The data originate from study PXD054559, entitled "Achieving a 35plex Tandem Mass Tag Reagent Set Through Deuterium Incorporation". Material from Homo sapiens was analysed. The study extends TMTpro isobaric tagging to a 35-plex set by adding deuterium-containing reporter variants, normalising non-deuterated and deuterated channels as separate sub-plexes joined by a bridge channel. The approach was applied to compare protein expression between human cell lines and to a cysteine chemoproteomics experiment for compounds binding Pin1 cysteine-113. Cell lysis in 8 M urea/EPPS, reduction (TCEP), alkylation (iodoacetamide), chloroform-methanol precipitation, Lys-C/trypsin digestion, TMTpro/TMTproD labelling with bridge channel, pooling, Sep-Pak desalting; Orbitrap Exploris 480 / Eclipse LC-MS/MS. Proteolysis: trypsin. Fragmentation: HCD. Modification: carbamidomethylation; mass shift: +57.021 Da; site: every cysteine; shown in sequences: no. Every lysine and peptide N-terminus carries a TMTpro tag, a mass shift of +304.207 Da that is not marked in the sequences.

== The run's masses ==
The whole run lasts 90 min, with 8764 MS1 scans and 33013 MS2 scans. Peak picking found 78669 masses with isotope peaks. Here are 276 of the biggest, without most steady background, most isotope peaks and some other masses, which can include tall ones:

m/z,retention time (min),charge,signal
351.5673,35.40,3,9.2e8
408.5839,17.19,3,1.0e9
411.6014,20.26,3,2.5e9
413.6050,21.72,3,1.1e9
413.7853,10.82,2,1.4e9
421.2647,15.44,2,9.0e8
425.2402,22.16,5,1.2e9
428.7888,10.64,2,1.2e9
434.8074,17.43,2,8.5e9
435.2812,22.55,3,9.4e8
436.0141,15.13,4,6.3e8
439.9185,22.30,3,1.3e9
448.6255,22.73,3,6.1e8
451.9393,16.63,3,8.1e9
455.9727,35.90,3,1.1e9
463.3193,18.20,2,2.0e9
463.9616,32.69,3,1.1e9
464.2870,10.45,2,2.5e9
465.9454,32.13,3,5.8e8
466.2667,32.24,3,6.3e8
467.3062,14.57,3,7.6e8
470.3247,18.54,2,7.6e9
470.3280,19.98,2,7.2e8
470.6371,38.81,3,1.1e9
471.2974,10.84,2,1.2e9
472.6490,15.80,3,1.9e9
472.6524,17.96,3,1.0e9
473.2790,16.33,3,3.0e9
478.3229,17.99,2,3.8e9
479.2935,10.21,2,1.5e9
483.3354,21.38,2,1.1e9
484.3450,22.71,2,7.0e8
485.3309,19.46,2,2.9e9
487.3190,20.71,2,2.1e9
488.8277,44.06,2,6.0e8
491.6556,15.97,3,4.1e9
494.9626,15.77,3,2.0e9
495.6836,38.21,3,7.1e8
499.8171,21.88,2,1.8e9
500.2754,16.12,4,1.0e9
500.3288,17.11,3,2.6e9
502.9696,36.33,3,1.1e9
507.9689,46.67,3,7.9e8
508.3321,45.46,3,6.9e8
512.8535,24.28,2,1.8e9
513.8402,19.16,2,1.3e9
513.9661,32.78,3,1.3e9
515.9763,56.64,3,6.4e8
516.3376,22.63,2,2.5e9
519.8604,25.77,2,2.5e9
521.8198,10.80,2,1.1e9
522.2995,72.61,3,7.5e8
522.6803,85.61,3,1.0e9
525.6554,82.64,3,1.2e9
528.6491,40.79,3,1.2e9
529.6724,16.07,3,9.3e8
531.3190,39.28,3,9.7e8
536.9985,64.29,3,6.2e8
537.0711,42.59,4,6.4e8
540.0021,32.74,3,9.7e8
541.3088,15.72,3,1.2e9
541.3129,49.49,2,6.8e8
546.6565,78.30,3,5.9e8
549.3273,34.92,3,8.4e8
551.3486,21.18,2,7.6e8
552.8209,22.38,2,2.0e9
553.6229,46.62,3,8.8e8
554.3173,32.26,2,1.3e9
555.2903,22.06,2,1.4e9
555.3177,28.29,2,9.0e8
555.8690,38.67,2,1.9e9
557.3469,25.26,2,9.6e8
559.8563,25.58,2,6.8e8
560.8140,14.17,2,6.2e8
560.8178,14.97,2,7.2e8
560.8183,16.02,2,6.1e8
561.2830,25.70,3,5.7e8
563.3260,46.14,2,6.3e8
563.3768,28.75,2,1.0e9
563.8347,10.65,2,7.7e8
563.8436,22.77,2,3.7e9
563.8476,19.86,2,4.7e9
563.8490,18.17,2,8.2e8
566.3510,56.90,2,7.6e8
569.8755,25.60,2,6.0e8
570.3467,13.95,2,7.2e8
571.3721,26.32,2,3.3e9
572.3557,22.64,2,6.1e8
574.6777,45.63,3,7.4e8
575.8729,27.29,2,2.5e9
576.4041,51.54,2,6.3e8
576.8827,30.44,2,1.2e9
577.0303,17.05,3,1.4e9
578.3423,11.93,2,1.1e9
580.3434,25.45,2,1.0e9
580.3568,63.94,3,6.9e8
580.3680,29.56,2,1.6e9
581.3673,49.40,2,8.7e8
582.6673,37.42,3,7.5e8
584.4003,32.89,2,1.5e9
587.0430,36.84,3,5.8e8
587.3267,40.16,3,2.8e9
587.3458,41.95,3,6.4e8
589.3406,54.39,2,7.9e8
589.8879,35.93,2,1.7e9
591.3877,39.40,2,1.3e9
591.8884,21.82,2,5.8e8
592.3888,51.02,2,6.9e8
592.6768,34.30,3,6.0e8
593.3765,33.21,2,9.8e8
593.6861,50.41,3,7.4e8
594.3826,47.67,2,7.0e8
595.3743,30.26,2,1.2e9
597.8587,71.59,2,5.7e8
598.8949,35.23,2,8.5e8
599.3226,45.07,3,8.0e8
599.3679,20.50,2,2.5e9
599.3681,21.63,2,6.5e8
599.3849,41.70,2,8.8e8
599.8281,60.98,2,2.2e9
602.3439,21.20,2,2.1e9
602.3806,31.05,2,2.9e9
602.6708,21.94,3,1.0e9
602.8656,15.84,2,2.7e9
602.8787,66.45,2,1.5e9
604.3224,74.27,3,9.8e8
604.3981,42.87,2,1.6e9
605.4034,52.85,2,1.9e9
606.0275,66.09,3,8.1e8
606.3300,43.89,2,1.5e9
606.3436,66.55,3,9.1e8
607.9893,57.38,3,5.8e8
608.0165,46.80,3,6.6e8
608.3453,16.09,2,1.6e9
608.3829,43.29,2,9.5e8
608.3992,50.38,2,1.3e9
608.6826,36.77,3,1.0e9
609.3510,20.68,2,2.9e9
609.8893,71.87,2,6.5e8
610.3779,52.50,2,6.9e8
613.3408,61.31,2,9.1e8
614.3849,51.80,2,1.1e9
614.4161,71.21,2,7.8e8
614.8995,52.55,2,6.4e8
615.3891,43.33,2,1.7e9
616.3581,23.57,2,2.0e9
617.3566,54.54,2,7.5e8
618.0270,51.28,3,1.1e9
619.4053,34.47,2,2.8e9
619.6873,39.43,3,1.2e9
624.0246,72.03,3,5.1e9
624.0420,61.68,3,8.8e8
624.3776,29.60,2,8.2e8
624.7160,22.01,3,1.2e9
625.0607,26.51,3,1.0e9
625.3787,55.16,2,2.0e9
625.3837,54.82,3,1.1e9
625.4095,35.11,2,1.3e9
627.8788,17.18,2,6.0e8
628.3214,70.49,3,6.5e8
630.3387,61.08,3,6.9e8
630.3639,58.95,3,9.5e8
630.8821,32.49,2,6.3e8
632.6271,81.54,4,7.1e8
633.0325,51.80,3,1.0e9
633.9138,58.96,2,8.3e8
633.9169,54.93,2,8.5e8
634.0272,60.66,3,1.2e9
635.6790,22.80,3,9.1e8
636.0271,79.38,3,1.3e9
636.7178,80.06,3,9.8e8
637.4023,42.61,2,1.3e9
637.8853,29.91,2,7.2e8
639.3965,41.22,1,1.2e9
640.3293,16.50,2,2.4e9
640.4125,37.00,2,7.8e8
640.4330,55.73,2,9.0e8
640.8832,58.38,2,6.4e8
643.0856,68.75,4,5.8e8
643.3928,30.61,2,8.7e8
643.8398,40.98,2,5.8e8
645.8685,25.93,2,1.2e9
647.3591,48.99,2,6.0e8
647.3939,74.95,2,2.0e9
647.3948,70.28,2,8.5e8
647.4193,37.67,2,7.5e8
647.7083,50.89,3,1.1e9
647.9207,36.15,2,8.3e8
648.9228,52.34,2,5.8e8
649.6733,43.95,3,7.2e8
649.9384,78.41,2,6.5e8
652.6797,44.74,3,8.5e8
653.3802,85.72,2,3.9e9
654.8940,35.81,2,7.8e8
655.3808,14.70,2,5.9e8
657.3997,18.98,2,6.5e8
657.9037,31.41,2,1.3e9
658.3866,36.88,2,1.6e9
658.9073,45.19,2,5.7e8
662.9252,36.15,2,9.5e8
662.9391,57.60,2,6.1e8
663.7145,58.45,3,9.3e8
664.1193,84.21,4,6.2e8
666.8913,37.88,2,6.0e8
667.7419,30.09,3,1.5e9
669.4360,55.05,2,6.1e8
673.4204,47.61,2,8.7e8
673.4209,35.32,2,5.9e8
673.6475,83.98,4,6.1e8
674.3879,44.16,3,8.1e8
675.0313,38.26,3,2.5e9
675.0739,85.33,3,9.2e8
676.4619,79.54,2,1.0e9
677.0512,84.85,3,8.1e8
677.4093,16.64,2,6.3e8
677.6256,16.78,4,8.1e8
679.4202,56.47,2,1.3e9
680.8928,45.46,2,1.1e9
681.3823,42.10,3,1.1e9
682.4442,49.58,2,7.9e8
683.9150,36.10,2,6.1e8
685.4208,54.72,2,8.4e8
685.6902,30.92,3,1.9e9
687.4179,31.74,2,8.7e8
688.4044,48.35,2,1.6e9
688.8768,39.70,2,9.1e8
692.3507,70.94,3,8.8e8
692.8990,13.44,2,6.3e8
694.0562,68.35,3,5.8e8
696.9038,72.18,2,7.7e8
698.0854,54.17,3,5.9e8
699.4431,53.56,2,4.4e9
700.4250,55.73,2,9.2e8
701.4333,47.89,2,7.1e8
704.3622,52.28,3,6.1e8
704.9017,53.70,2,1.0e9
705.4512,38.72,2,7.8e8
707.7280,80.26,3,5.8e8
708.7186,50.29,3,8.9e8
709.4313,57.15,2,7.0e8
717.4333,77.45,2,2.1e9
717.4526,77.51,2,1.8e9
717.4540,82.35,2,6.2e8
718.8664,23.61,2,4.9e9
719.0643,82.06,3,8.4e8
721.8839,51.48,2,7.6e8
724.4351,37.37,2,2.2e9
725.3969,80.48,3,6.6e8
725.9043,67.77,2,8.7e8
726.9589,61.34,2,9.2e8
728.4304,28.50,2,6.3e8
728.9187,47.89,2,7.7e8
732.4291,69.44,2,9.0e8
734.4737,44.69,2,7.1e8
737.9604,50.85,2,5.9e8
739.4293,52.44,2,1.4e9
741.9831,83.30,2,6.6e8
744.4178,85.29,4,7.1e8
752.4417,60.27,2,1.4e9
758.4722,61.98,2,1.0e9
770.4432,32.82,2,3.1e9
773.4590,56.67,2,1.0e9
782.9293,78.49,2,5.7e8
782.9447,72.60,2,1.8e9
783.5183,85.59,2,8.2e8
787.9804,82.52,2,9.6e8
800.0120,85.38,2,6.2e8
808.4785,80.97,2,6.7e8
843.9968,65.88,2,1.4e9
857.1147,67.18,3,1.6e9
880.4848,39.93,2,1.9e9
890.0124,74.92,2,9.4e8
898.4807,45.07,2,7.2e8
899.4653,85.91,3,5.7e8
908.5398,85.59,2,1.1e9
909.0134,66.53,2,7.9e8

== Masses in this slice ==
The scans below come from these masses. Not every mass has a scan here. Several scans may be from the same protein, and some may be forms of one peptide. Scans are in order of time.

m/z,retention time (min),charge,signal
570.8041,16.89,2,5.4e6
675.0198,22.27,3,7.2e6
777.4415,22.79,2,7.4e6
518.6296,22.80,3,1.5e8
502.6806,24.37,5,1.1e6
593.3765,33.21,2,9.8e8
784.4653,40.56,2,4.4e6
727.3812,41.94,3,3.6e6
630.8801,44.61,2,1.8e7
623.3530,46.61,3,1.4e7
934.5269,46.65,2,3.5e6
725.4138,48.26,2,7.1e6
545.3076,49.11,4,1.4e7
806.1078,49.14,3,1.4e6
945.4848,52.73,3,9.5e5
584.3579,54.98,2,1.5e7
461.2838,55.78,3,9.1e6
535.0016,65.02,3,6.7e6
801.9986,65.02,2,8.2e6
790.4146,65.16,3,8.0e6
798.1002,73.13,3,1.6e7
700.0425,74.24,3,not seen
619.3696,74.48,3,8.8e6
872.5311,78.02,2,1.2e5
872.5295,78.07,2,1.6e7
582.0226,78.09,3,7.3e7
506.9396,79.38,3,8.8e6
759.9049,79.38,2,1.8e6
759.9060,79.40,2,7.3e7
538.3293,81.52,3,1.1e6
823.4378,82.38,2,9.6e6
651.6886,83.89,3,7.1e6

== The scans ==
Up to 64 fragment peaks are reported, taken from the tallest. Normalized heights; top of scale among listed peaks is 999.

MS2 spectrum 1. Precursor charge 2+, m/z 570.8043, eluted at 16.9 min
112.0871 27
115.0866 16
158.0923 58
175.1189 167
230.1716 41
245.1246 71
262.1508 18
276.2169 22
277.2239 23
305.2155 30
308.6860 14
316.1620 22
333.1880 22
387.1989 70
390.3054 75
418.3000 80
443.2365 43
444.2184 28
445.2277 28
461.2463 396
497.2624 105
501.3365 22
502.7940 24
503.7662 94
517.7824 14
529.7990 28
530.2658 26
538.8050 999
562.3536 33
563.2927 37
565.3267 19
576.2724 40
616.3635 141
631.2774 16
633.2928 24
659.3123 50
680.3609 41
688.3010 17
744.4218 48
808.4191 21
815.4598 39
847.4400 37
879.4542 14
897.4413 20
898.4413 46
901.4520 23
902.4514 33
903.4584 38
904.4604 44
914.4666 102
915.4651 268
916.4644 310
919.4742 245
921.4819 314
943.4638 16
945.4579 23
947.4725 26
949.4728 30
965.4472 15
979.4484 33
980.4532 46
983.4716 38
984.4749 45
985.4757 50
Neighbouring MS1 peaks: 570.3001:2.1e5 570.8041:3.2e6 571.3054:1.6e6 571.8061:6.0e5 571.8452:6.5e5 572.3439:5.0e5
Peak assignments:
175.1189 → y1 +R
262.1508 → y2 +S
333.1880 → y3 +A
461.2463 → y4 +Q
576.2724 → y5 +D
418.3000 → b1 +L
680.3609 → b3 +M[Oxidation]D
808.4191 → b4 +Q
879.4542 → b5 +A
158.0923 → y1-NH3
245.1246 → y2-NH3
316.1620 → y3-NH3
443.2365 → y4-H2O
444.2184 → y4-NH3
659.3123 → y6-CH4SO
501.3365 → b2-CH4SO
616.3635 → b3-CH4SO
744.4218 → b4-CH4SO
815.4598 → b5-CH4SO
390.3054 → a1
538.8050 → precursor-CH4SO++
112.0871 → immonium R-NH3
305.2155 → whole tag
Potential peptides:
1. LM[Oxidation]DQASR - 0.99
Protein: N-alpha-acetyltransferase 10 (NAA10, P41227) (or a close relative)

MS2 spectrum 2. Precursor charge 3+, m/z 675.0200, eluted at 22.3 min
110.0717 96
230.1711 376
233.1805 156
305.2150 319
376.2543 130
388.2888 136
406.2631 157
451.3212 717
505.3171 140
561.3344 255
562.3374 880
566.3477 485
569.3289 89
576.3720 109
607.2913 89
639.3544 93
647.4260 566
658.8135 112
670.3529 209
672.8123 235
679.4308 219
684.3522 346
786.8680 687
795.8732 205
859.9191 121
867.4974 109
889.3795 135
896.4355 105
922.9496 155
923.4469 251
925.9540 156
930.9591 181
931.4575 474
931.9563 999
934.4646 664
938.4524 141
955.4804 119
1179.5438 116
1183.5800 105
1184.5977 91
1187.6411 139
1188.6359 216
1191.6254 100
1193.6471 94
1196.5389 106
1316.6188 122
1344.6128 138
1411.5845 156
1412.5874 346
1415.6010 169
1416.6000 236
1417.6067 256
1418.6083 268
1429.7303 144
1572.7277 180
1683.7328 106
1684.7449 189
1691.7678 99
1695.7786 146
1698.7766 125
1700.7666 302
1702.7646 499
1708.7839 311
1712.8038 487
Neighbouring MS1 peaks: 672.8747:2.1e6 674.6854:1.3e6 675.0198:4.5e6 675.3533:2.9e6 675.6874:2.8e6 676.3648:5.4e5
Peak assignments:
451.3212 → y1 +K
566.3477 → y2 +D
679.4308 → y3 +I
867.4974 → y5 +GM
670.3529 → y9++
406.2631 → b1 +T
569.3289 → b2 +Y
684.3522 → b3 +D
955.4804 → b5 +RD
607.2913 → b8++ +NSG
1344.6128 → b9 +M
672.8123 → b9++
1572.7277 → b11 +ID
786.8680 → b11++
938.4524 → b5-NH3
1316.6188 → a9
305.2150 → whole tag
Potential peptides:
1. TYDRDNSGMIDK - 0.99
Protein: Programmed cell death protein 6 (PDCD6, O75340)

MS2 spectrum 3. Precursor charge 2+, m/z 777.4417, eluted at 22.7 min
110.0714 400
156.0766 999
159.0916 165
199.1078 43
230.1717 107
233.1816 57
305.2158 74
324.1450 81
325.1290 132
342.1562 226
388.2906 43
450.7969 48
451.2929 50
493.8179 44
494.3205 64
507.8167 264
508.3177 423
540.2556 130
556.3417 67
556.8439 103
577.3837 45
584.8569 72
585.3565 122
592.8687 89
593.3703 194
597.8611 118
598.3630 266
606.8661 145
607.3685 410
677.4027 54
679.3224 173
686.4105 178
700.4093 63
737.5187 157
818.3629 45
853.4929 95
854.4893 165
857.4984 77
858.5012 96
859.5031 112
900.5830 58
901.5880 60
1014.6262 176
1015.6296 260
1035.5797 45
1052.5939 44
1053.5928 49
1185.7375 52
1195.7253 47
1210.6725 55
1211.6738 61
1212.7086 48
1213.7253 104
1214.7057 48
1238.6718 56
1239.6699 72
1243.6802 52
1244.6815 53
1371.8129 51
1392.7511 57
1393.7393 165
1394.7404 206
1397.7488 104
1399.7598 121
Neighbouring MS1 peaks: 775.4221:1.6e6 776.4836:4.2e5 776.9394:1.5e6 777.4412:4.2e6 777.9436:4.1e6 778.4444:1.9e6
Peak assignments:
156.0766 → y1 +H
342.1562 → y2 +W
540.2556 → y4 +PT
737.5187 → b1 +K
900.5830 → b2 +Y
1014.6262 → b3 +N
556.3417 → b4++ +P
1212.7086 → b5 +T
606.8661 → b5++
324.1450 → y2-H2O
597.8611 → b5-H2O++
110.0714 → immonium H
159.0916 → immonium W
305.2158 → whole tag
901.5880 → b2 13C
Potential peptides:
1. KYNPTWH - 0.99
Protein: Dynein light chain 1, cytoplasmic (DYNLL1, P63167) (or a close relative)

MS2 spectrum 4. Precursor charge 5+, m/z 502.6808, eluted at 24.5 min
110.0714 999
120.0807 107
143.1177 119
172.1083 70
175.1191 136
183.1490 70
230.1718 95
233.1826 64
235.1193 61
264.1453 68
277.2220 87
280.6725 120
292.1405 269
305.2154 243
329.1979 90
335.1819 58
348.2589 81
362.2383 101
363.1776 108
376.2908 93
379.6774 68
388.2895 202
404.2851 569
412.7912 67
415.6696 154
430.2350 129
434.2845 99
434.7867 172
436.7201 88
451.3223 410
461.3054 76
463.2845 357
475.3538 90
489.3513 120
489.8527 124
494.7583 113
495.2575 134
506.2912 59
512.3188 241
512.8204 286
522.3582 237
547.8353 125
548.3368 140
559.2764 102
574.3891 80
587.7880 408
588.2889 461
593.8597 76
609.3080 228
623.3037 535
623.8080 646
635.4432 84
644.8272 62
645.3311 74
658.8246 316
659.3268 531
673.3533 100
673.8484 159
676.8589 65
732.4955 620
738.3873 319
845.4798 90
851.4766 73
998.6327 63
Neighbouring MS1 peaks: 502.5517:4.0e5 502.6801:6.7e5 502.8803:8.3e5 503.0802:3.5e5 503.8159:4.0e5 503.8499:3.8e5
Peak assignments:
451.3223 → y1 +K
522.3582 → y2 +A
635.4432 → y3 +L
732.4955 → y4 +P
512.3188 → y7++ +PGH
547.8353 → y8++ +A
430.2350 → b5++
494.7583 → b6++ +E
559.2764 → b7++ +E
587.7880 → b8++ +G
623.3037 → b9++ +A
658.8246 → b10++ +A
348.2589 → a1
292.1405 → internal PGH
363.1776 → internal APGH
110.0714 → immonium H
305.2154 → whole tag
495.2575 → b6++ 13C
512.8204 → y7++ 13C
548.3368 → y8++ 13C
588.2889 → b8++ 13C
623.8080 → b9++ 13C
Potential peptides:
1. ARPDDEEGAAVAPGHPLAK - 0.99
Protein: Choline/ethanolamine transporter FLVCR1 (FLVCR1, Q9Y5Y0)

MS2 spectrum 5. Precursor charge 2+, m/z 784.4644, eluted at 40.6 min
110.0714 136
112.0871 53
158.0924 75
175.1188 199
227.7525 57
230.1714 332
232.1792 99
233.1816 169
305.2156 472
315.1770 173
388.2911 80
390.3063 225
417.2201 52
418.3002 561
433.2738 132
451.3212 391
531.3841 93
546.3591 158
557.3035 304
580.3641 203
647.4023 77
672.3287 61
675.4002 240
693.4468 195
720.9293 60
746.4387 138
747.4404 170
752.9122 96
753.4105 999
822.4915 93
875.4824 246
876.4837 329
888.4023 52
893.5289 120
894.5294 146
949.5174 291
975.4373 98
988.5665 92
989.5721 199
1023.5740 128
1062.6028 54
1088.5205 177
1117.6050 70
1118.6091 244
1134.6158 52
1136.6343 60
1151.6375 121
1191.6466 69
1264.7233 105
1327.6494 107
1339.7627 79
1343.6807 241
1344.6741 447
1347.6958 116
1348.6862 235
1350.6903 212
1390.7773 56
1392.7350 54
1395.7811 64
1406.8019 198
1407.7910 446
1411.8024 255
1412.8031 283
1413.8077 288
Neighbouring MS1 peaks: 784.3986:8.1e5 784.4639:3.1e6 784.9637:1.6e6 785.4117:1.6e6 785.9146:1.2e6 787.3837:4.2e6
Peak assignments:
451.3212 → y1 +K
580.3641 → y2 +E
693.4468 → y3 +L
822.4915 → y4 +E
893.5289 → y5 +A
418.3002 → b1 +L
546.3591 → b2 +Q
675.4002 → b3 +E
746.4387 → b4 +A
875.4824 → b5 +E
988.5665 → b6 +L
1117.6050 → b7 +E
390.3063 → a1
647.4023 → a3
305.2156 → whole tag
Potential peptides:
1. LQEAELEK - 0.99
Protein: Homeobox protein MSX-2 (MSX2, P35548) (or a close relative)

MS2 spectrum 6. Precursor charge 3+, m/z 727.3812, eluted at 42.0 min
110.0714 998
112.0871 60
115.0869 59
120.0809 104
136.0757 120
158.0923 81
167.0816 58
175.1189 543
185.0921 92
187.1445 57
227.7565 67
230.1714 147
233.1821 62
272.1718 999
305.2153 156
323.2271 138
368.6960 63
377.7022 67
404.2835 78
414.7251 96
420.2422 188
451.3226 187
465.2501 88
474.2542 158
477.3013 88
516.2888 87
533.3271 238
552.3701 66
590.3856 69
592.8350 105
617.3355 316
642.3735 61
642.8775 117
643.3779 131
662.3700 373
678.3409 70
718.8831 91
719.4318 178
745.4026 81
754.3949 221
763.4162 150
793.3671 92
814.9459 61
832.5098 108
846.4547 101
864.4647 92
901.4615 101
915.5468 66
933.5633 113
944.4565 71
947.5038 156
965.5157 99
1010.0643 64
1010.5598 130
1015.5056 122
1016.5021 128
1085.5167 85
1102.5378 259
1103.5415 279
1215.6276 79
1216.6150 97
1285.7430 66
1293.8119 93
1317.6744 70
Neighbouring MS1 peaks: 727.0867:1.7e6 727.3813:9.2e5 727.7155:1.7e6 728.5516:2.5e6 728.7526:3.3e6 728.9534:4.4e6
Peak assignments:
175.1189 → y1 +R
516.2888 → y4 +QVN
617.3355 → y5 +T
754.3949 → y6 +H
377.7022 → y6++
901.4615 → y7 +F
1015.5056 → y8 +N
1102.5378 → y9 +S
1215.6276 → y10 +I
420.2422 → b1 +D
533.3271 → b2 +I
662.3700 → b3 +E
763.4162 → b4 +T
864.4647 → b5 +T
965.5157 → b6 +T
158.0923 → y1-NH3
368.6960 → y6-H2O++
1085.5167 → y9-NH3
745.4026 → b4-H2O
846.4547 → b5-H2O
947.5038 → b6-H2O
110.0714 → immonium H
112.0871 → immonium R-NH3
120.0809 → immonium F
305.2153 → whole tag
1016.5021 → y8 13C
1103.5415 → y9 13C
Potential peptides:
1. DIETTTISNFHTQVNR - 0.99
Protein: Lysine-specific demethylase 9 (RSBN1, Q5VWQ0)

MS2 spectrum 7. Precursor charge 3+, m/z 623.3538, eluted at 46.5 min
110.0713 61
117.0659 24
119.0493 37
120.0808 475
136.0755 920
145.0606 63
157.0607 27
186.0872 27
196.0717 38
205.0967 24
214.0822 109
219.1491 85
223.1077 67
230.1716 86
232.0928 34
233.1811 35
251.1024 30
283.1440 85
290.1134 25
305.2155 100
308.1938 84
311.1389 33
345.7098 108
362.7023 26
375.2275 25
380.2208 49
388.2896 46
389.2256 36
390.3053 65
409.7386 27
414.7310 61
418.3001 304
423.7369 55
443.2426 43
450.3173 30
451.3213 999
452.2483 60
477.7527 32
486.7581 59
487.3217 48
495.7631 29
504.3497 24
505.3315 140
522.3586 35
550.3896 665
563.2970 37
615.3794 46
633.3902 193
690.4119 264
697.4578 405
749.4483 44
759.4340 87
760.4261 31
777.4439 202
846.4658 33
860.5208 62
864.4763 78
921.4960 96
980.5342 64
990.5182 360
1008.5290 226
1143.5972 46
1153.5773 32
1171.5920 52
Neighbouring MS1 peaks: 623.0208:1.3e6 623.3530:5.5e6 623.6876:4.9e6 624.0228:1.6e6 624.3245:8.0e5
Peak assignments:
451.3213 → y1 +K
550.3896 → y2 +V
697.4578 → y3 +F
860.5208 → y4 +Y
418.3001 → b1 +I
505.3315 → b2 +S
633.3902 → b3 +Q
690.4119 → b4 +G
777.4439 → b5 +S
864.4763 → b6 +S
921.4960 → b7 +G
1008.5290 → b8 +S
1171.5920 → b9 +Y
487.3217 → b2-H2O
615.3794 → b3-H2O
759.4340 → b5-H2O
846.4658 → b6-H2O
990.5182 → b8-H2O
1153.5773 → b9-H2O
390.3053 → a1
749.4483 → a5
980.5342 → a8
1143.5972 → a9
117.0659 → internal GS-CO
145.0606 → internal GS
186.0872 → internal QG
214.0822 → internal GSS-H2O
223.1077 → internal SY-CO
232.0928 → internal GSS
251.1024 → internal SY
283.1440 → internal YF-CO
311.1389 → internal YF
120.0808 → immonium F
136.0755 → immonium Y
305.2155 → whole tag
Potential peptides:
1. ISQGSSGSYFVK - 0.99
Protein: Phosphatidylinositol 4-kinase type 2-beta (PI4K2B, Q8TCG2)

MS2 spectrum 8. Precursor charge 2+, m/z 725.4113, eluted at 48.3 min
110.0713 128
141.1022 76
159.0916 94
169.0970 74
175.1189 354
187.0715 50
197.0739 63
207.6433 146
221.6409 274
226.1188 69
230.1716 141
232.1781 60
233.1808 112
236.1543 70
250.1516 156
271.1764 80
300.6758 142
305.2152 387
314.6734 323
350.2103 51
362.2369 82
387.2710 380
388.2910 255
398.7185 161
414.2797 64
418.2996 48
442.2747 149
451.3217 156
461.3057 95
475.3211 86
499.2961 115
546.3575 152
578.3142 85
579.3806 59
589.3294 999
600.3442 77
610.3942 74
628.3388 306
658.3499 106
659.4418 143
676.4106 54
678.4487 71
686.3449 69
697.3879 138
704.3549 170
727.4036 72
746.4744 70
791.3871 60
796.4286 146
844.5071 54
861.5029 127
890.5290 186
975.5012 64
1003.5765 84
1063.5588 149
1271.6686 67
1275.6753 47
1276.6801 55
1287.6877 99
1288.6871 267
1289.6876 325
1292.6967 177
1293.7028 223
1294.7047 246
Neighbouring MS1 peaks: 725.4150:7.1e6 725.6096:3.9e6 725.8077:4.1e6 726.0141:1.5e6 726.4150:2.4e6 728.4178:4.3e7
Peak assignments:
175.1189 → y1 +R
387.2710 → y3 +VI
589.3294 → y5 +SD
704.3549 → y6 +N[Deamidated]
791.3871 → y7 +S
975.5012 → y9 +AL
362.2369 → b1 +G
475.3211 → b2 +L
546.3575 → b3 +A
659.4418 → b4 +L
746.4744 → b5 +S
861.5029 → b6 +N[Deamidated]
1063.5588 → b8 +SD
271.1764 → y2-NH3
686.3449 → y6-H2O
305.2152 → whole tag
Potential peptides:
1. GLALSN[Deamidated]SDVIR - 0.90
Protein: Ubiquitin carboxyl-terminal hydrolase isozyme L5 (UCHL5, Q9Y5K5)

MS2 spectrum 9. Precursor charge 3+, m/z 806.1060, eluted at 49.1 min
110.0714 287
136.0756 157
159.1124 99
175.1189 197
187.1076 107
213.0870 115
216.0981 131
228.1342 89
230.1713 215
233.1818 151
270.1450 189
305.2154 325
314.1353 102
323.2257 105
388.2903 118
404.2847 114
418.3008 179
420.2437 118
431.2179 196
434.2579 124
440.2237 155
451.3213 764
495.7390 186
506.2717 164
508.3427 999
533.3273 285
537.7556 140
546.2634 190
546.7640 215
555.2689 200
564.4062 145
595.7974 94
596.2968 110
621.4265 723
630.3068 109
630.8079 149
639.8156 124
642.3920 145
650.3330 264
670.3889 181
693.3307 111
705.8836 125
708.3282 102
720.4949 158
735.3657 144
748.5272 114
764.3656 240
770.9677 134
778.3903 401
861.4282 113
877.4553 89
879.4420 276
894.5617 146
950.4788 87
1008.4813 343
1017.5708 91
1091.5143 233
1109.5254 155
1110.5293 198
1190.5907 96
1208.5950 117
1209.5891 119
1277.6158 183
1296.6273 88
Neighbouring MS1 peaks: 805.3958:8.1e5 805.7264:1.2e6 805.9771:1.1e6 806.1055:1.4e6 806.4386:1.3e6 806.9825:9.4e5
Peak assignments:
451.3213 → y1 +K
508.3427 → y2 +G
621.4265 → y3 +L
720.4949 → y4 +V
894.5617 → y6 +SS
434.2579 → b1 +E
650.3330 → b3 +TD
778.3903 → b4 +Q
879.4420 → b5 +T
1008.4813 → b6 +E
1109.5254 → b7 +T
1208.5950 → b8 +V
861.4282 → b5-H2O
1091.5143 → b7-H2O
1190.5907 → b8-H2O
1277.6158 → b9-H2O
159.1124 → internal VS-CO
187.1076 → internal VS
216.0981 → internal QS
228.1342 → internal VQ
431.2179 → internal TETV
305.2154 → whole tag
1110.5293 → b7 13C
1209.5891 → b8 13C
Potential peptides:
1. ETDQTETVSVQSSVLGK - 0.99
Protein: Transcription factor SPT20 homolog (SUPT20H, Q8NEM7)

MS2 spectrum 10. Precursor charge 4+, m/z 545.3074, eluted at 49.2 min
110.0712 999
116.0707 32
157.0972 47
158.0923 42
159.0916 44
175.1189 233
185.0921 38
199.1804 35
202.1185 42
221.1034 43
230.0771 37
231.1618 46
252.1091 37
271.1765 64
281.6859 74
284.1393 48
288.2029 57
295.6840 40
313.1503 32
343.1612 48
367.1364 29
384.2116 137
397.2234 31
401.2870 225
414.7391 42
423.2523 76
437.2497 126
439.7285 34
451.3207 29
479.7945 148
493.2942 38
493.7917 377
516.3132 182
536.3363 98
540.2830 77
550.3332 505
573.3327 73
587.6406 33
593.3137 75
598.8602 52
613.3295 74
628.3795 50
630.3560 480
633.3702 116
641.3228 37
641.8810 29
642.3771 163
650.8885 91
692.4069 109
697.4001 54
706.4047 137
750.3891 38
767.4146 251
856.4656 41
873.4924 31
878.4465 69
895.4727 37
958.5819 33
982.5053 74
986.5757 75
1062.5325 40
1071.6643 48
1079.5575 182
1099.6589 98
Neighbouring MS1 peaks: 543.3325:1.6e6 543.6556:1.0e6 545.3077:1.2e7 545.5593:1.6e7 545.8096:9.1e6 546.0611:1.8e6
Peak assignments:
175.1189 → y1 +R
288.2029 → y2 +I
401.2870 → y3 +I
516.3132 → y4 +D
630.3560 → y5 +N
767.4146 → y6 +H
384.2116 → y6++
895.4727 → y7 +Q
982.5053 → y8 +S
1079.5575 → y9 +P
540.2830 → y9++
231.1618 → b1++ +R
295.6840 → b2++ +E
873.4924 → b4 +PW
437.2497 → b4++
986.5757 → b5 +L
493.7917 → b5++
1099.6589 → b6 +L
550.3332 → b6++
598.8602 → b7++ +P
642.3771 → b8++ +S
706.4047 → b9++ +Q
593.3137 → b12+++ +HND
158.0923 → y1-NH3
271.1765 → y2-NH3
613.3295 → y5-NH3
750.3891 → y6-NH3
878.4465 → y7-NH3
439.7285 → y7-NH3++
1062.5325 → y9-NH3
573.3327 → b2-NH3
856.4656 → b4-NH3
633.3702 → b8-H2O++
697.4001 → b9-H2O++
958.5819 → a5
1071.6643 → a6
157.0972 → internal PS-CO
185.0921 → internal PS
230.0771 → internal ND
252.1091 → internal HN
284.1393 → internal PW
313.1503 → internal PSQ
343.1612 → internal NDI
367.1364 → internal HND
397.2234 → internal PWL
110.0712 → immonium H
159.0916 → immonium W
Potential peptides:
1. REPWLLPSQHNDIIR - 0.99
Protein: Neutral alpha-glucosidase AB (GANAB, Q14697)

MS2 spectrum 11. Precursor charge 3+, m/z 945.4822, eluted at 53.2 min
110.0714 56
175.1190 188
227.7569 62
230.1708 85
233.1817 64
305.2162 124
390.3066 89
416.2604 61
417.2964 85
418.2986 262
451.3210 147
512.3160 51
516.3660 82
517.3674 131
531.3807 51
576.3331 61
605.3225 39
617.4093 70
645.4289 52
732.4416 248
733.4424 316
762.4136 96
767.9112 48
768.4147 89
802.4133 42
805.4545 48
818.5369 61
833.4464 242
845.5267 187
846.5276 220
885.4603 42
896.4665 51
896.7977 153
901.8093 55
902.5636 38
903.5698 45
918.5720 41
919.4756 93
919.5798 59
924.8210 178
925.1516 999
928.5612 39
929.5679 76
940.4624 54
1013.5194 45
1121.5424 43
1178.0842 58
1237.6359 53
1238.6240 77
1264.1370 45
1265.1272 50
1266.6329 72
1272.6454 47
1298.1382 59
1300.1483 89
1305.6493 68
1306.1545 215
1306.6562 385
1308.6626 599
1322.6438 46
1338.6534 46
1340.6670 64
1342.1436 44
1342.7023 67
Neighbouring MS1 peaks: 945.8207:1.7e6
Peak assignments: no ion series assigned
Potential peptides: no peptide assigned

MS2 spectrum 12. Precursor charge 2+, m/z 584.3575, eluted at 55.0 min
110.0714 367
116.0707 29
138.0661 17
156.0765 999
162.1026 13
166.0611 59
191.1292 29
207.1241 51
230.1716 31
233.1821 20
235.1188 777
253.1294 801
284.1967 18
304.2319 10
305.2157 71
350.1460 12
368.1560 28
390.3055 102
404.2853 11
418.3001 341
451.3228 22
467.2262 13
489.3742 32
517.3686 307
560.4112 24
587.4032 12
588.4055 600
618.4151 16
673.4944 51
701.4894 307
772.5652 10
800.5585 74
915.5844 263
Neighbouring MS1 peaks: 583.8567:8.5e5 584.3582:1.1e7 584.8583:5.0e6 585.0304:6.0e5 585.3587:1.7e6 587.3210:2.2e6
Peak assignments:
156.0765 → y1 +H
253.1294 → y2 +P
368.1560 → y3 +D
467.2262 → y4 +V
418.3001 → b1 +L
517.3686 → b2 +V
588.4055 → b3 +A
701.4894 → b4 +I
800.5585 → b5 +V
915.5844 → b6 +D
138.0661 → y1-H2O
235.1188 → y2-H2O
350.1460 → y3-H2O
390.3055 → a1
489.3742 → a2
560.4112 → a3
673.4944 → a4
772.5652 → a5
284.1967 → internal VAI
110.0714 → immonium H
305.2157 → whole tag
Potential peptides:
1. LVAIVDPH - 0.99
Protein: Neutral alpha-glucosidase AB (GANAB, Q14697)

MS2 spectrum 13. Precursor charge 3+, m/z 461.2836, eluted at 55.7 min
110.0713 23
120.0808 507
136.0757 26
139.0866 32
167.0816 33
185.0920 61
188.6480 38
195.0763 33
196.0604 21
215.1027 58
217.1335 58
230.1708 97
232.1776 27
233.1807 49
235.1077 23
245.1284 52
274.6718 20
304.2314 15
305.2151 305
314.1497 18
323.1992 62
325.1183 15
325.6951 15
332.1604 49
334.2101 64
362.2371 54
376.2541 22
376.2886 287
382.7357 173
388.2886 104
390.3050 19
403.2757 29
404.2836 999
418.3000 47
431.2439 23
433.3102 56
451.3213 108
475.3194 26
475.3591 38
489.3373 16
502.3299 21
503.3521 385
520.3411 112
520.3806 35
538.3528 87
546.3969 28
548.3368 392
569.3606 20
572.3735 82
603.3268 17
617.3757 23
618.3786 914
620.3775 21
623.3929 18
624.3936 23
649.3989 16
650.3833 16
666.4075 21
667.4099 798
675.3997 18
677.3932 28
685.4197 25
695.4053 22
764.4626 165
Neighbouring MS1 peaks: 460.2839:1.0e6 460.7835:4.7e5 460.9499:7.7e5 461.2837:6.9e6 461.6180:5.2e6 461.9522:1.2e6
Peak assignments: no ion series assigned
Potential peptides: unknown

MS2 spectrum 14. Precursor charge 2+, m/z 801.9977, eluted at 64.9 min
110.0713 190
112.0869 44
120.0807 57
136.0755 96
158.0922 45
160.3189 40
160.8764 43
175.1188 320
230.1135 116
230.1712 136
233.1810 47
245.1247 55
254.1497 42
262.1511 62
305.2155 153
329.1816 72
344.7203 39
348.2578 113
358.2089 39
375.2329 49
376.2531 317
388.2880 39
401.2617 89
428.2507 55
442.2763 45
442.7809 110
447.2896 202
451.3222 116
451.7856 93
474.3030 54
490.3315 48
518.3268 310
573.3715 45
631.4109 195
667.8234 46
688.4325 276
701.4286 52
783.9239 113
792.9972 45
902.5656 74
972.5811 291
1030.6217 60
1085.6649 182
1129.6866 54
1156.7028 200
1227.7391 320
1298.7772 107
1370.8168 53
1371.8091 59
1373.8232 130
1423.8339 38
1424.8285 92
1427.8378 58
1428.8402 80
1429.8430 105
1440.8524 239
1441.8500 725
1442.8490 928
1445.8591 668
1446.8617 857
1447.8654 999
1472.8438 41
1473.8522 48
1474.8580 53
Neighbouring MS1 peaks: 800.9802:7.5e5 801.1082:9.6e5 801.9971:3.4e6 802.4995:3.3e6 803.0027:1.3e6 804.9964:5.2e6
Peak assignments:
175.1188 → y1 +R
262.1511 → y2 +S
375.2329 → y3 +I
474.3030 → y4 +V
573.3715 → y5 +V
701.4286 → y6 +Q
972.5811 → y9 +GIT
1085.6649 → y10 +I
1156.7028 → y11 +A
1227.7391 → y12 +A
376.2531 → b1 +A
447.2896 → b2 +A
518.3268 → b3 +A
631.4109 → b4 +I
688.4325 → b5 +G
902.5656 → b7 +IT
1030.6217 → b8 +Q
1129.6866 → b9 +V
158.0922 → y1-NH3
245.1247 → y2-NH3
358.2089 → y3-NH3
348.2578 → a1
490.3315 → a3
792.9972 → precursor-H2O++
329.1816 → internal TQV
428.2507 → internal TQVV
112.0869 → immonium R-NH3
305.2155 → whole tag
Potential peptides:
1. AAAIGITQVVISR - 0.99
Protein: Sideroflexin-2 (SFXN2, Q96NB2)

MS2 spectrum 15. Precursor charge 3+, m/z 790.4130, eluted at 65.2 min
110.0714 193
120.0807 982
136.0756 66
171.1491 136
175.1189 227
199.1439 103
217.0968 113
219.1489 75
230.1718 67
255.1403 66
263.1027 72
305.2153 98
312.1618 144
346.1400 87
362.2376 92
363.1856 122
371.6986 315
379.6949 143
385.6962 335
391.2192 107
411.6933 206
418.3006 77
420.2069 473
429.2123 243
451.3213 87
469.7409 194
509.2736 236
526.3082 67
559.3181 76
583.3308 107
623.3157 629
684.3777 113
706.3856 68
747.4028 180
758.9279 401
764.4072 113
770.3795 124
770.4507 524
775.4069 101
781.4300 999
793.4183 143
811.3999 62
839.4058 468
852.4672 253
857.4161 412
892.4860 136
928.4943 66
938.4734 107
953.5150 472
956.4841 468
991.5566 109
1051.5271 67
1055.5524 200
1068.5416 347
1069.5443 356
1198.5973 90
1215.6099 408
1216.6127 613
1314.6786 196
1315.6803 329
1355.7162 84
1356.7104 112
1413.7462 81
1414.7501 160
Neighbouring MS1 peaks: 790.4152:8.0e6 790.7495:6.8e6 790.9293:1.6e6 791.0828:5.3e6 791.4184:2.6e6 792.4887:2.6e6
Peak assignments:
175.1189 → y1 +R
526.3082 → y4 +HTL
583.3308 → y5 +G
684.3777 → y6 +T
781.4300 → y7 +P
391.2192 → y7++
852.4672 → y8 +A
953.5150 → y9 +T
1068.5416 → y10 +D
1215.6099 → y11 +F
1314.6786 → y12 +V
1413.7462 → y13 +V
362.2376 → b1 +G
509.2736 → b2 +M[Oxidation]
623.3157 → b3 +N
770.3795 → b4 +F
857.4161 → b5 +S
956.4841 → b6 +V
1055.5524 → b7 +V
764.4072 → y7-NH3
559.3181 → b3-CH4SO
706.3856 → b4-CH4SO
793.4183 → b5-CH4SO
839.4058 → b5-H2O
892.4860 → b6-CH4SO
938.4734 → b6-H2O
991.5566 → b7-CH4SO
171.1491 → internal VV-CO
199.1439 → internal VV
263.1027 → internal FD
110.0714 → immonium H
120.0807 → immonium F
305.2153 → whole tag
1069.5443 → y10 13C
Potential peptides:
1. GM[Oxidation]NFSVVVFDTAPTGHTLR - 0.99
Protein: ATPase GET3 (GET3, O43681)

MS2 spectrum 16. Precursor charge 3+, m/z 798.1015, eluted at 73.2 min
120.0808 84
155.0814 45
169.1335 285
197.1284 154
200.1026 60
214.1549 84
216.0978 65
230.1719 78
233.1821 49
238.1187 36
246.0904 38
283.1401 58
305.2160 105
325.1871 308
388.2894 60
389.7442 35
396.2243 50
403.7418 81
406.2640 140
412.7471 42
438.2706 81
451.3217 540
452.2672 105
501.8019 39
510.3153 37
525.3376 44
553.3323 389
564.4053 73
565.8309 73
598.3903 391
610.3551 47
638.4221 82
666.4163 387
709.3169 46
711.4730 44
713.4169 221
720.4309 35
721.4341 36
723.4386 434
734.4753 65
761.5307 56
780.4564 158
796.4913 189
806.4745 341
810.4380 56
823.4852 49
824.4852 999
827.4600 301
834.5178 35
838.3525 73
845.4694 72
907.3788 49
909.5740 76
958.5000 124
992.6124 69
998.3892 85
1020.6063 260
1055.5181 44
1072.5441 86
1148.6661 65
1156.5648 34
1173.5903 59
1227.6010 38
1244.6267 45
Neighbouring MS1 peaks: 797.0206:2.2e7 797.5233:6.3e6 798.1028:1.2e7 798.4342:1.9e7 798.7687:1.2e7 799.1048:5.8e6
Peak assignments:
451.3217 → y1 +K
598.3903 → y2 +F
713.4169 → y3 +D
827.4600 → y4 +N
958.5000 → y5 +M
1072.5441 → y6 +N
1173.5903 → y7 +T
1244.6267 → y8 +A
406.2640 → b1 +T
553.3323 → b2 +F
666.4163 → b3 +I
723.4386 → b4 +G
824.4852 → b5 +T
1020.6063 → b7 +PV
1148.6661 → b8 +Q
810.4380 → y4-NH3
1055.5181 → y6-NH3
1156.5648 → y7-NH3
1227.6010 → y8-NH3
806.4745 → b5-H2O
525.3376 → a2
638.4221 → a3
796.4913 → a5
992.6124 → a7
169.1335 → internal PV-CO
197.1284 → internal PV
200.1026 → internal QA
216.0978 → internal TN
246.0904 → internal NM
325.1871 → internal PVQ
396.2243 → internal PVQA
120.0808 → immonium F
305.2160 → whole tag
Potential peptides:
1. TFIGTPVQATNMNDFK - 0.99
Protein: Thioredoxin-like protein 1 (TXNL1, O43396)

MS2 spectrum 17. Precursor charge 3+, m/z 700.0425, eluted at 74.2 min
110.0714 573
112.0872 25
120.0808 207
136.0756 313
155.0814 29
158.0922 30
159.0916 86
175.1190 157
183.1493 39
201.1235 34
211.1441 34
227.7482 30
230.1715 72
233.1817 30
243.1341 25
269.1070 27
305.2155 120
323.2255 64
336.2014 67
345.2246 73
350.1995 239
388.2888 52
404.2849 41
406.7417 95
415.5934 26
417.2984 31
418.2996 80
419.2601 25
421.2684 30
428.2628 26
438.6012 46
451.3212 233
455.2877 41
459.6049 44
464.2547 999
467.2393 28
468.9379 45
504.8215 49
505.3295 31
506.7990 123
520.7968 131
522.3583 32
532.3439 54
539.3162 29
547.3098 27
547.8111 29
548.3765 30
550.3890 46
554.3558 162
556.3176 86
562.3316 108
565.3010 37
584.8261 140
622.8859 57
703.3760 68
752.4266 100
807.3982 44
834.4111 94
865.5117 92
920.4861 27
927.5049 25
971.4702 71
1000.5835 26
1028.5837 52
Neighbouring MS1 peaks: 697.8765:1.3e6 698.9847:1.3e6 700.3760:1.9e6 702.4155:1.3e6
Peak assignments:
175.1190 → y1 +R
345.2246 → y3 +GL
703.3760 → y7
834.4111 → y8 +M
971.4702 → y9 +H
419.2601 → b1 +N
532.3439 → b2 +I
752.4266 → b4 +YG
865.5117 → b5 +L
1028.5837 → b6 +Y
158.0922 → y1-NH3
1000.5835 → a6
110.0714 → immonium H
112.0872 → immonium R-NH3
136.0756 → immonium Y
305.2155 → whole tag
Potential peptides:
1. NIYGLYVHMATADGLR - 0.99
Protein: Neutral alpha-glucosidase AB (GANAB, Q14697)

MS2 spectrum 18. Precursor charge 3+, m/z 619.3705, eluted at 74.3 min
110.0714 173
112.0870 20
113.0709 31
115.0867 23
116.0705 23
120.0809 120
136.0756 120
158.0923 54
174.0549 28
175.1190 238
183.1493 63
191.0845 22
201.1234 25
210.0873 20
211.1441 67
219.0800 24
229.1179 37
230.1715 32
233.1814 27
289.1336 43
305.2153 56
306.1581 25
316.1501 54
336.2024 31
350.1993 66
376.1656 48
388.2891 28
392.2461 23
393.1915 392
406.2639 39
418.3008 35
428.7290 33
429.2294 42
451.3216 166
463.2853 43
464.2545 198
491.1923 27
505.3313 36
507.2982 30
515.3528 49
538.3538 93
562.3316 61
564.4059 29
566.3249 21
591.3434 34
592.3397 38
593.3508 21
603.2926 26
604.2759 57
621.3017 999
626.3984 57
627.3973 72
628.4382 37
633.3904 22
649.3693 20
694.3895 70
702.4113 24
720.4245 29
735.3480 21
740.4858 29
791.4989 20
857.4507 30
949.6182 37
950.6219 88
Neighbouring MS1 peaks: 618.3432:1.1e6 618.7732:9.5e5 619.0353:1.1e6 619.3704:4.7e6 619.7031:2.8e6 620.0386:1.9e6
Peak assignments:
175.1190 → y1 +R
626.3984 → y5
949.6182 → y8 +PLL
392.2461 → b1 +S
463.2853 → b2 +A
591.3434 → b3 +Q
158.0923 → y1-NH3
112.0870 → immonium R-NH3
305.2153 → whole tag
Potential peptides:
1. SAQGTSAPLLPLLQR - 0.90
Protein: E3 ubiquitin-protein ligase HERC2 (HERC2, O95714)

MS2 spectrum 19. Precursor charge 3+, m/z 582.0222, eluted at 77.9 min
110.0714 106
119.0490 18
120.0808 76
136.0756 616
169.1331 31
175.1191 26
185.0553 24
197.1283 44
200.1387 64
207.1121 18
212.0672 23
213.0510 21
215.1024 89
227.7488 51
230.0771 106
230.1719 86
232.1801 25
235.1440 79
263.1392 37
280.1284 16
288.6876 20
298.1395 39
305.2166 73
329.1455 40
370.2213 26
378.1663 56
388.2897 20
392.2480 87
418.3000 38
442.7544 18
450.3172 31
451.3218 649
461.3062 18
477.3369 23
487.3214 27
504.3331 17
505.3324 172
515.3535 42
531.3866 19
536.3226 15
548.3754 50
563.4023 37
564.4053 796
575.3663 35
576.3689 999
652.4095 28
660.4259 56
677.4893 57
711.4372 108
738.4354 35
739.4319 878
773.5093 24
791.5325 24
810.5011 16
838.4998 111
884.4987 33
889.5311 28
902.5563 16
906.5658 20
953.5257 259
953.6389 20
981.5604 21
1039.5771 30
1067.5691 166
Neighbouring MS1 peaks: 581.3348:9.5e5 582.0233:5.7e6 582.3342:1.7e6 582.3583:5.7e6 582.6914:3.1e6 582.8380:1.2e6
Peak assignments:
451.3218 → y1 +K
564.4053 → y2 +L
677.4893 → y3 +I
791.5325 → y4 +N
906.5658 → y5 +D
392.2480 → b1 +S
505.3324 → b2 +L
576.3689 → b3 +A
739.4319 → b4 +Y
838.4998 → b5 +V
953.5257 → b6 +D
1067.5691 → b7 +N
889.5311 → y5-NH3
487.3214 → b2-H2O
477.3369 → a2
548.3754 → a3
711.4372 → a4
810.5011 → a5
1039.5771 → a7
215.1024 → internal VD
230.0771 → internal DN
235.1440 → internal YV-CO
263.1392 → internal YV
329.1455 → internal VDN
378.1663 → internal YVD
136.0756 → immonium Y
305.2166 → whole tag
Potential peptides:
1. SLAYVDNILK - 0.99
Protein: Serine/threonine-protein kinase N2 (PKN2, Q16513)

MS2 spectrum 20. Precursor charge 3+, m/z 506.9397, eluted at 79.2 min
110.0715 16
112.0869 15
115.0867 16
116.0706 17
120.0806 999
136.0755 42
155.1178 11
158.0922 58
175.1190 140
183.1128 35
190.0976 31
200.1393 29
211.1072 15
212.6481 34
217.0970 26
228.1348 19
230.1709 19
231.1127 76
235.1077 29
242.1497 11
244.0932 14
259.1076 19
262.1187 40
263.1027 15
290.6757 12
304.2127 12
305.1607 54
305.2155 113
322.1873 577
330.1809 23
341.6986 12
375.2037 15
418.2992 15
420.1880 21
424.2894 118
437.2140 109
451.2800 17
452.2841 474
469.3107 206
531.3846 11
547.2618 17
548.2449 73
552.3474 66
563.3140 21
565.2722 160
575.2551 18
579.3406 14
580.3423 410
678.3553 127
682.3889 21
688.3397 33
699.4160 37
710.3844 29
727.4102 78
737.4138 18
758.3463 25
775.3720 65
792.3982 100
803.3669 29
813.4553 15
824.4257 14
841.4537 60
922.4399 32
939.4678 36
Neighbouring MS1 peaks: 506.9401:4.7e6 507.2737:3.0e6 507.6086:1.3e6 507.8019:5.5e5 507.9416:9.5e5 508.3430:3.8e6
Peak assignments:
175.1190 → y1 +R
322.1873 → y2 +F
437.2140 → y3 +D
565.2722 → y4 +Q
678.3553 → y5 +L
792.3982 → y6 +N
939.4678 → y7 +F
452.2841 → b1 +F
580.3423 → b2 +Q
727.4102 → b3 +F
841.4537 → b4 +N
158.0922 → y1-NH3
305.1607 → y2-NH3
420.1880 → y3-NH3
547.2618 → y4-H2O
548.2449 → y4-NH3
775.3720 → y6-NH3
922.4399 → y7-NH3
563.3140 → b2-NH3
710.3844 → b3-NH3
824.4257 → b4-NH3
424.2894 → a1
552.3474 → a2
699.4160 → a3
813.4553 → a4
200.1393 → internal NL-CO
228.1348 → internal NL
235.1077 → internal DF-CO
242.1497 → internal LQ
244.0932 → internal QD
262.1187 → internal FN
263.1027 → internal DF
375.2037 → internal FNL
112.0869 → immonium R-NH3
120.0806 → immonium F
305.2155 → whole tag
Potential peptides:
1. FQFNLQDFR - 0.99
Protein: Serine/threonine-protein kinase N2 (PKN2, Q16513)

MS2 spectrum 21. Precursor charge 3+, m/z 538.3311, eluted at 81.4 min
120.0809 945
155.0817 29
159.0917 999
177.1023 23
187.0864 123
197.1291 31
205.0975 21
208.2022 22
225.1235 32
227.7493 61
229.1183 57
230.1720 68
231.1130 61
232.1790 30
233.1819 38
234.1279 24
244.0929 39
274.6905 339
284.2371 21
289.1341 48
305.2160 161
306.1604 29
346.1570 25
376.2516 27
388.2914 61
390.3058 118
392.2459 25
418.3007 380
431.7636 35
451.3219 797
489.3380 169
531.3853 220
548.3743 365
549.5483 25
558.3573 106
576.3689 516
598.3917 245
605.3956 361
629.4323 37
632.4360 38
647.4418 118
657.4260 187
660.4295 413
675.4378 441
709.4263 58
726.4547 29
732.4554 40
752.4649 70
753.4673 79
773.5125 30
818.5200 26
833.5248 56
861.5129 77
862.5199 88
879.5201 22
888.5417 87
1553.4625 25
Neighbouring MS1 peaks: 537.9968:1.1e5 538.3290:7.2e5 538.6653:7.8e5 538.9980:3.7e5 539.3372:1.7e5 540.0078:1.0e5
Peak assignments:
451.3219 → y1 +K
548.3743 → y2 +P
274.6905 → y2++
605.3956 → y3 +G
752.4649 → y4 +F
418.3007 → b1 +I
489.3380 → b2 +A
576.3689 → b3 +S
675.4378 → b4 +V
861.5129 → b5 +W
558.3573 → b3-H2O
657.4260 → b4-H2O
390.3058 → a1
647.4418 → a4
833.5248 → a5
155.0817 → internal GP
177.1023 → internal FG-CO
205.0975 → internal FG
120.0809 → immonium F
159.0917 → immonium W
305.2160 → whole tag
Potential peptides:
1. IASVWFGPK - 0.99
Protein: Choline/ethanolamine transporter FLVCR1 (FLVCR1, Q9Y5Y0)

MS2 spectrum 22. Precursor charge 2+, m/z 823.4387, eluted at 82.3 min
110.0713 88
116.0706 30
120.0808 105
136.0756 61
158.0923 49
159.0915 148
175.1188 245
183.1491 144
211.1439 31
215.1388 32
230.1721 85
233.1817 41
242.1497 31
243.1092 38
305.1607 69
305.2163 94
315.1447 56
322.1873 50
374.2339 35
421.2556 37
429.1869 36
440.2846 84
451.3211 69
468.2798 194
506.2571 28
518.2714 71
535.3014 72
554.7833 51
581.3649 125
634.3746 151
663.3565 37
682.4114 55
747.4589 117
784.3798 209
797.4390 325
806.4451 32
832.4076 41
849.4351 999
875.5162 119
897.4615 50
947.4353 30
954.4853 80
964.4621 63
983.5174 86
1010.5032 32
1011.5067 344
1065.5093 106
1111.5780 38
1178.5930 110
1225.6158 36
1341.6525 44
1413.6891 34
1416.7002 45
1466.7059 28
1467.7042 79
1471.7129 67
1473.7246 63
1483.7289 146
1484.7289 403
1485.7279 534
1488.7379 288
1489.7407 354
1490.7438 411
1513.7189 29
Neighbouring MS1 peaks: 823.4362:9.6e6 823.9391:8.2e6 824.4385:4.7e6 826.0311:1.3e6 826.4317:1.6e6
Peak assignments:
175.1188 → y1 +R
322.1873 → y2 +F
421.2556 → y3 +V
535.3014 → y4 +N
663.3565 → y5 +Q
849.4351 → y6 +W
964.4621 → y7 +D
1065.5093 → y8 +T
1178.5930 → y9 +I
468.2798 → b1 +Y
581.3649 → b2 +I
682.4114 → b3 +T
797.4390 → b4 +D
983.5174 → b5 +W
1111.5780 → b6 +Q
1225.6158 → b7 +N
158.0923 → y1-NH3
305.1607 → y2-NH3
518.2714 → y4-NH3
832.4076 → y6-NH3
947.4353 → y7-NH3
440.2846 → a1
215.1388 → internal IT
243.1092 → internal QN
315.1447 → internal WQ
429.1869 → internal WQN
120.0808 → immonium F
136.0756 → immonium Y
159.0915 → immonium W
305.2163 → whole tag
Potential peptides:
1. YITDWQNVFR - 0.99
Protein: Programmed cell death protein 6 (PDCD6, O75340)

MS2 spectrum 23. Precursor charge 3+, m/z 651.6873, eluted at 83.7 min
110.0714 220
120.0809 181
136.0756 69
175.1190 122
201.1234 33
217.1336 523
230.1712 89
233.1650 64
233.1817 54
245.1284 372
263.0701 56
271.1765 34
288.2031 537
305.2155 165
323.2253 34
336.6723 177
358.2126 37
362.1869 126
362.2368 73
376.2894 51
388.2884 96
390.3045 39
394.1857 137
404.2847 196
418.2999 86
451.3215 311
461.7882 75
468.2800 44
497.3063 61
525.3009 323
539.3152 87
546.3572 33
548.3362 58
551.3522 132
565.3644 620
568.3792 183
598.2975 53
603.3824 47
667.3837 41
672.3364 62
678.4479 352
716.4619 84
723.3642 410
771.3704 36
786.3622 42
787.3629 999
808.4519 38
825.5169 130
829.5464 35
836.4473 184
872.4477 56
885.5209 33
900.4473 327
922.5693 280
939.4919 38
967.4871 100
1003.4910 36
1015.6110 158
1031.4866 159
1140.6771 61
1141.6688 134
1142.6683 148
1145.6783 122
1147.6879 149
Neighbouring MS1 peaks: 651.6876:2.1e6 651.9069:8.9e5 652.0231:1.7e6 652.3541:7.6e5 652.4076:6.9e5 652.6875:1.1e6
Peak assignments:
451.3215 → y1 +K
565.3644 → y2 +N
678.4479 → y3 +I
825.5169 → y4 +F
922.5693 → y5 +P
461.7882 → y5++
362.2368 → b1 +G
525.3009 → b2 +Y
672.3364 → b3 +M[Oxidation]
787.3629 → b4 +D
900.4473 → b5 +L
1031.4866 → b6 +M
548.3362 → y2-NH3
723.3642 → b4-CH4SO
836.4473 → b5-CH4SO
967.4871 → b6-CH4SO
497.3063 → a2
872.4477 → a5
1003.4910 → a6
217.1336 → internal PF-CO
245.1284 → internal PF
263.0701 → internal M[Oxidation]D
358.2126 → internal PFI
120.0809 → immonium F
136.0756 → immonium Y
305.2155 → whole tag
Potential peptides:
1. GYM[Oxidation]DLMPFINK - 0.99
Protein: Thioredoxin-like protein 1 (TXNL1, O43396)

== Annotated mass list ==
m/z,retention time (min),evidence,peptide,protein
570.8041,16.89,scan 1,LM[Oxidation]DQASR,NAA10 (or a close relative)
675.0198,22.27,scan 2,TYDRDNSGMIDK,PDCD6
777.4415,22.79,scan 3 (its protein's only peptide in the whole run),KYNPTWH,DYNLL1 (or a close relative) (rests on one peptide)
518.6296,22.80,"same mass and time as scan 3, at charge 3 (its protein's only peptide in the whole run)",KYNPTWH,DYNLL1 (or a close relative) (rests on one peptide)
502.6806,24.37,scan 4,ARPDDEEGAAVAPGHPLAK,FLVCR1
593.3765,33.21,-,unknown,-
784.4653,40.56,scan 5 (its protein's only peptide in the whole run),LQEAELEK,MSX2 (or a close relative) (rests on one peptide)
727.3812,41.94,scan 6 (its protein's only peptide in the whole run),DIETTTISNFHTQVNR,RSBN1 (rests on one peptide)
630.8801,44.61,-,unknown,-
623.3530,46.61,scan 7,ISQGSSGSYFVK,PI4K2B
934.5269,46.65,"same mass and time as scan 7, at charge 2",ISQGSSGSYFVK,PI4K2B
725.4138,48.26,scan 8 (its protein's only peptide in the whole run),GLALSN[Deamidated]SDVIR,UCHL5 (rests on one peptide)
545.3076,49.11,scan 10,REPWLLPSQHNDIIR,GANAB
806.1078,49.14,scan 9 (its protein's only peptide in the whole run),ETDQTETVSVQSSVLGK,SUPT20H (rests on one peptide)
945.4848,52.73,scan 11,unknown,-
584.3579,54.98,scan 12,LVAIVDPH,GANAB
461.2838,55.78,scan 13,unknown,-
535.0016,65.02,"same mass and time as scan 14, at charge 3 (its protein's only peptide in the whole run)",AAAIGITQVVISR,SFXN2 (rests on one peptide)
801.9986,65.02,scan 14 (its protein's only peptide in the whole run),AAAIGITQVVISR,SFXN2 (rests on one peptide)
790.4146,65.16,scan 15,GM[Oxidation]NFSVVVFDTAPTGHTLR,GET3
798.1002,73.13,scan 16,TFIGTPVQATNMNDFK,TXNL1
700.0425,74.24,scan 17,NIYGLYVHMATADGLR,GANAB
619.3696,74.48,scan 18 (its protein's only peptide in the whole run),SAQGTSAPLLPLLQR,HERC2 (rests on one peptide)
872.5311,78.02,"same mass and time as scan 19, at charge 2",SLAYVDNILK,PKN2
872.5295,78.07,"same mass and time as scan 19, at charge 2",SLAYVDNILK,PKN2
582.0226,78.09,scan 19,SLAYVDNILK,PKN2
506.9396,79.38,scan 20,FQFNLQDFR,PKN2
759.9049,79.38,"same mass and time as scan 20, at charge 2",FQFNLQDFR,PKN2
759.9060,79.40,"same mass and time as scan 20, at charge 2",FQFNLQDFR,PKN2
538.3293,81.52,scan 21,IASVWFGPK,FLVCR1
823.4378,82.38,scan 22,YITDWQNVFR,PDCD6
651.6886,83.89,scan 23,GYM[Oxidation]DLMPFINK,TXNL1

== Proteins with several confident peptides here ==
- Scans 2 and 22: 2 peptides of Programmed cell death protein 6 (PDCD6, O75340). These scans cover residues 91-112 of its 191 residues.
- Scans 4 and 21: 2 peptides of Choline/ethanolamine transporter FLVCR1 (FLVCR1, Q9Y5Y0). These scans cover residues 2-20 and 224-232 of its 555 residues.
- Scans 10, 12 and 17: 3 peptides of Neutral alpha-glucosidase AB (GANAB, Q14697). These scans cover residues 463-470, 573-588 and 684-698 of its 944 residues.
- Scans 16 and 23: 2 peptides of Thioredoxin-like protein 1 (TXNL1, O43396). These scans cover residues 122-132 and 264-279 of its 289 residues.
- Scans 19 and 20: 2 peptides of Serine/threonine-protein kinase N2 (PKN2, Q16513). These scans cover residues 78-87 and 650-658 of its 984 residues.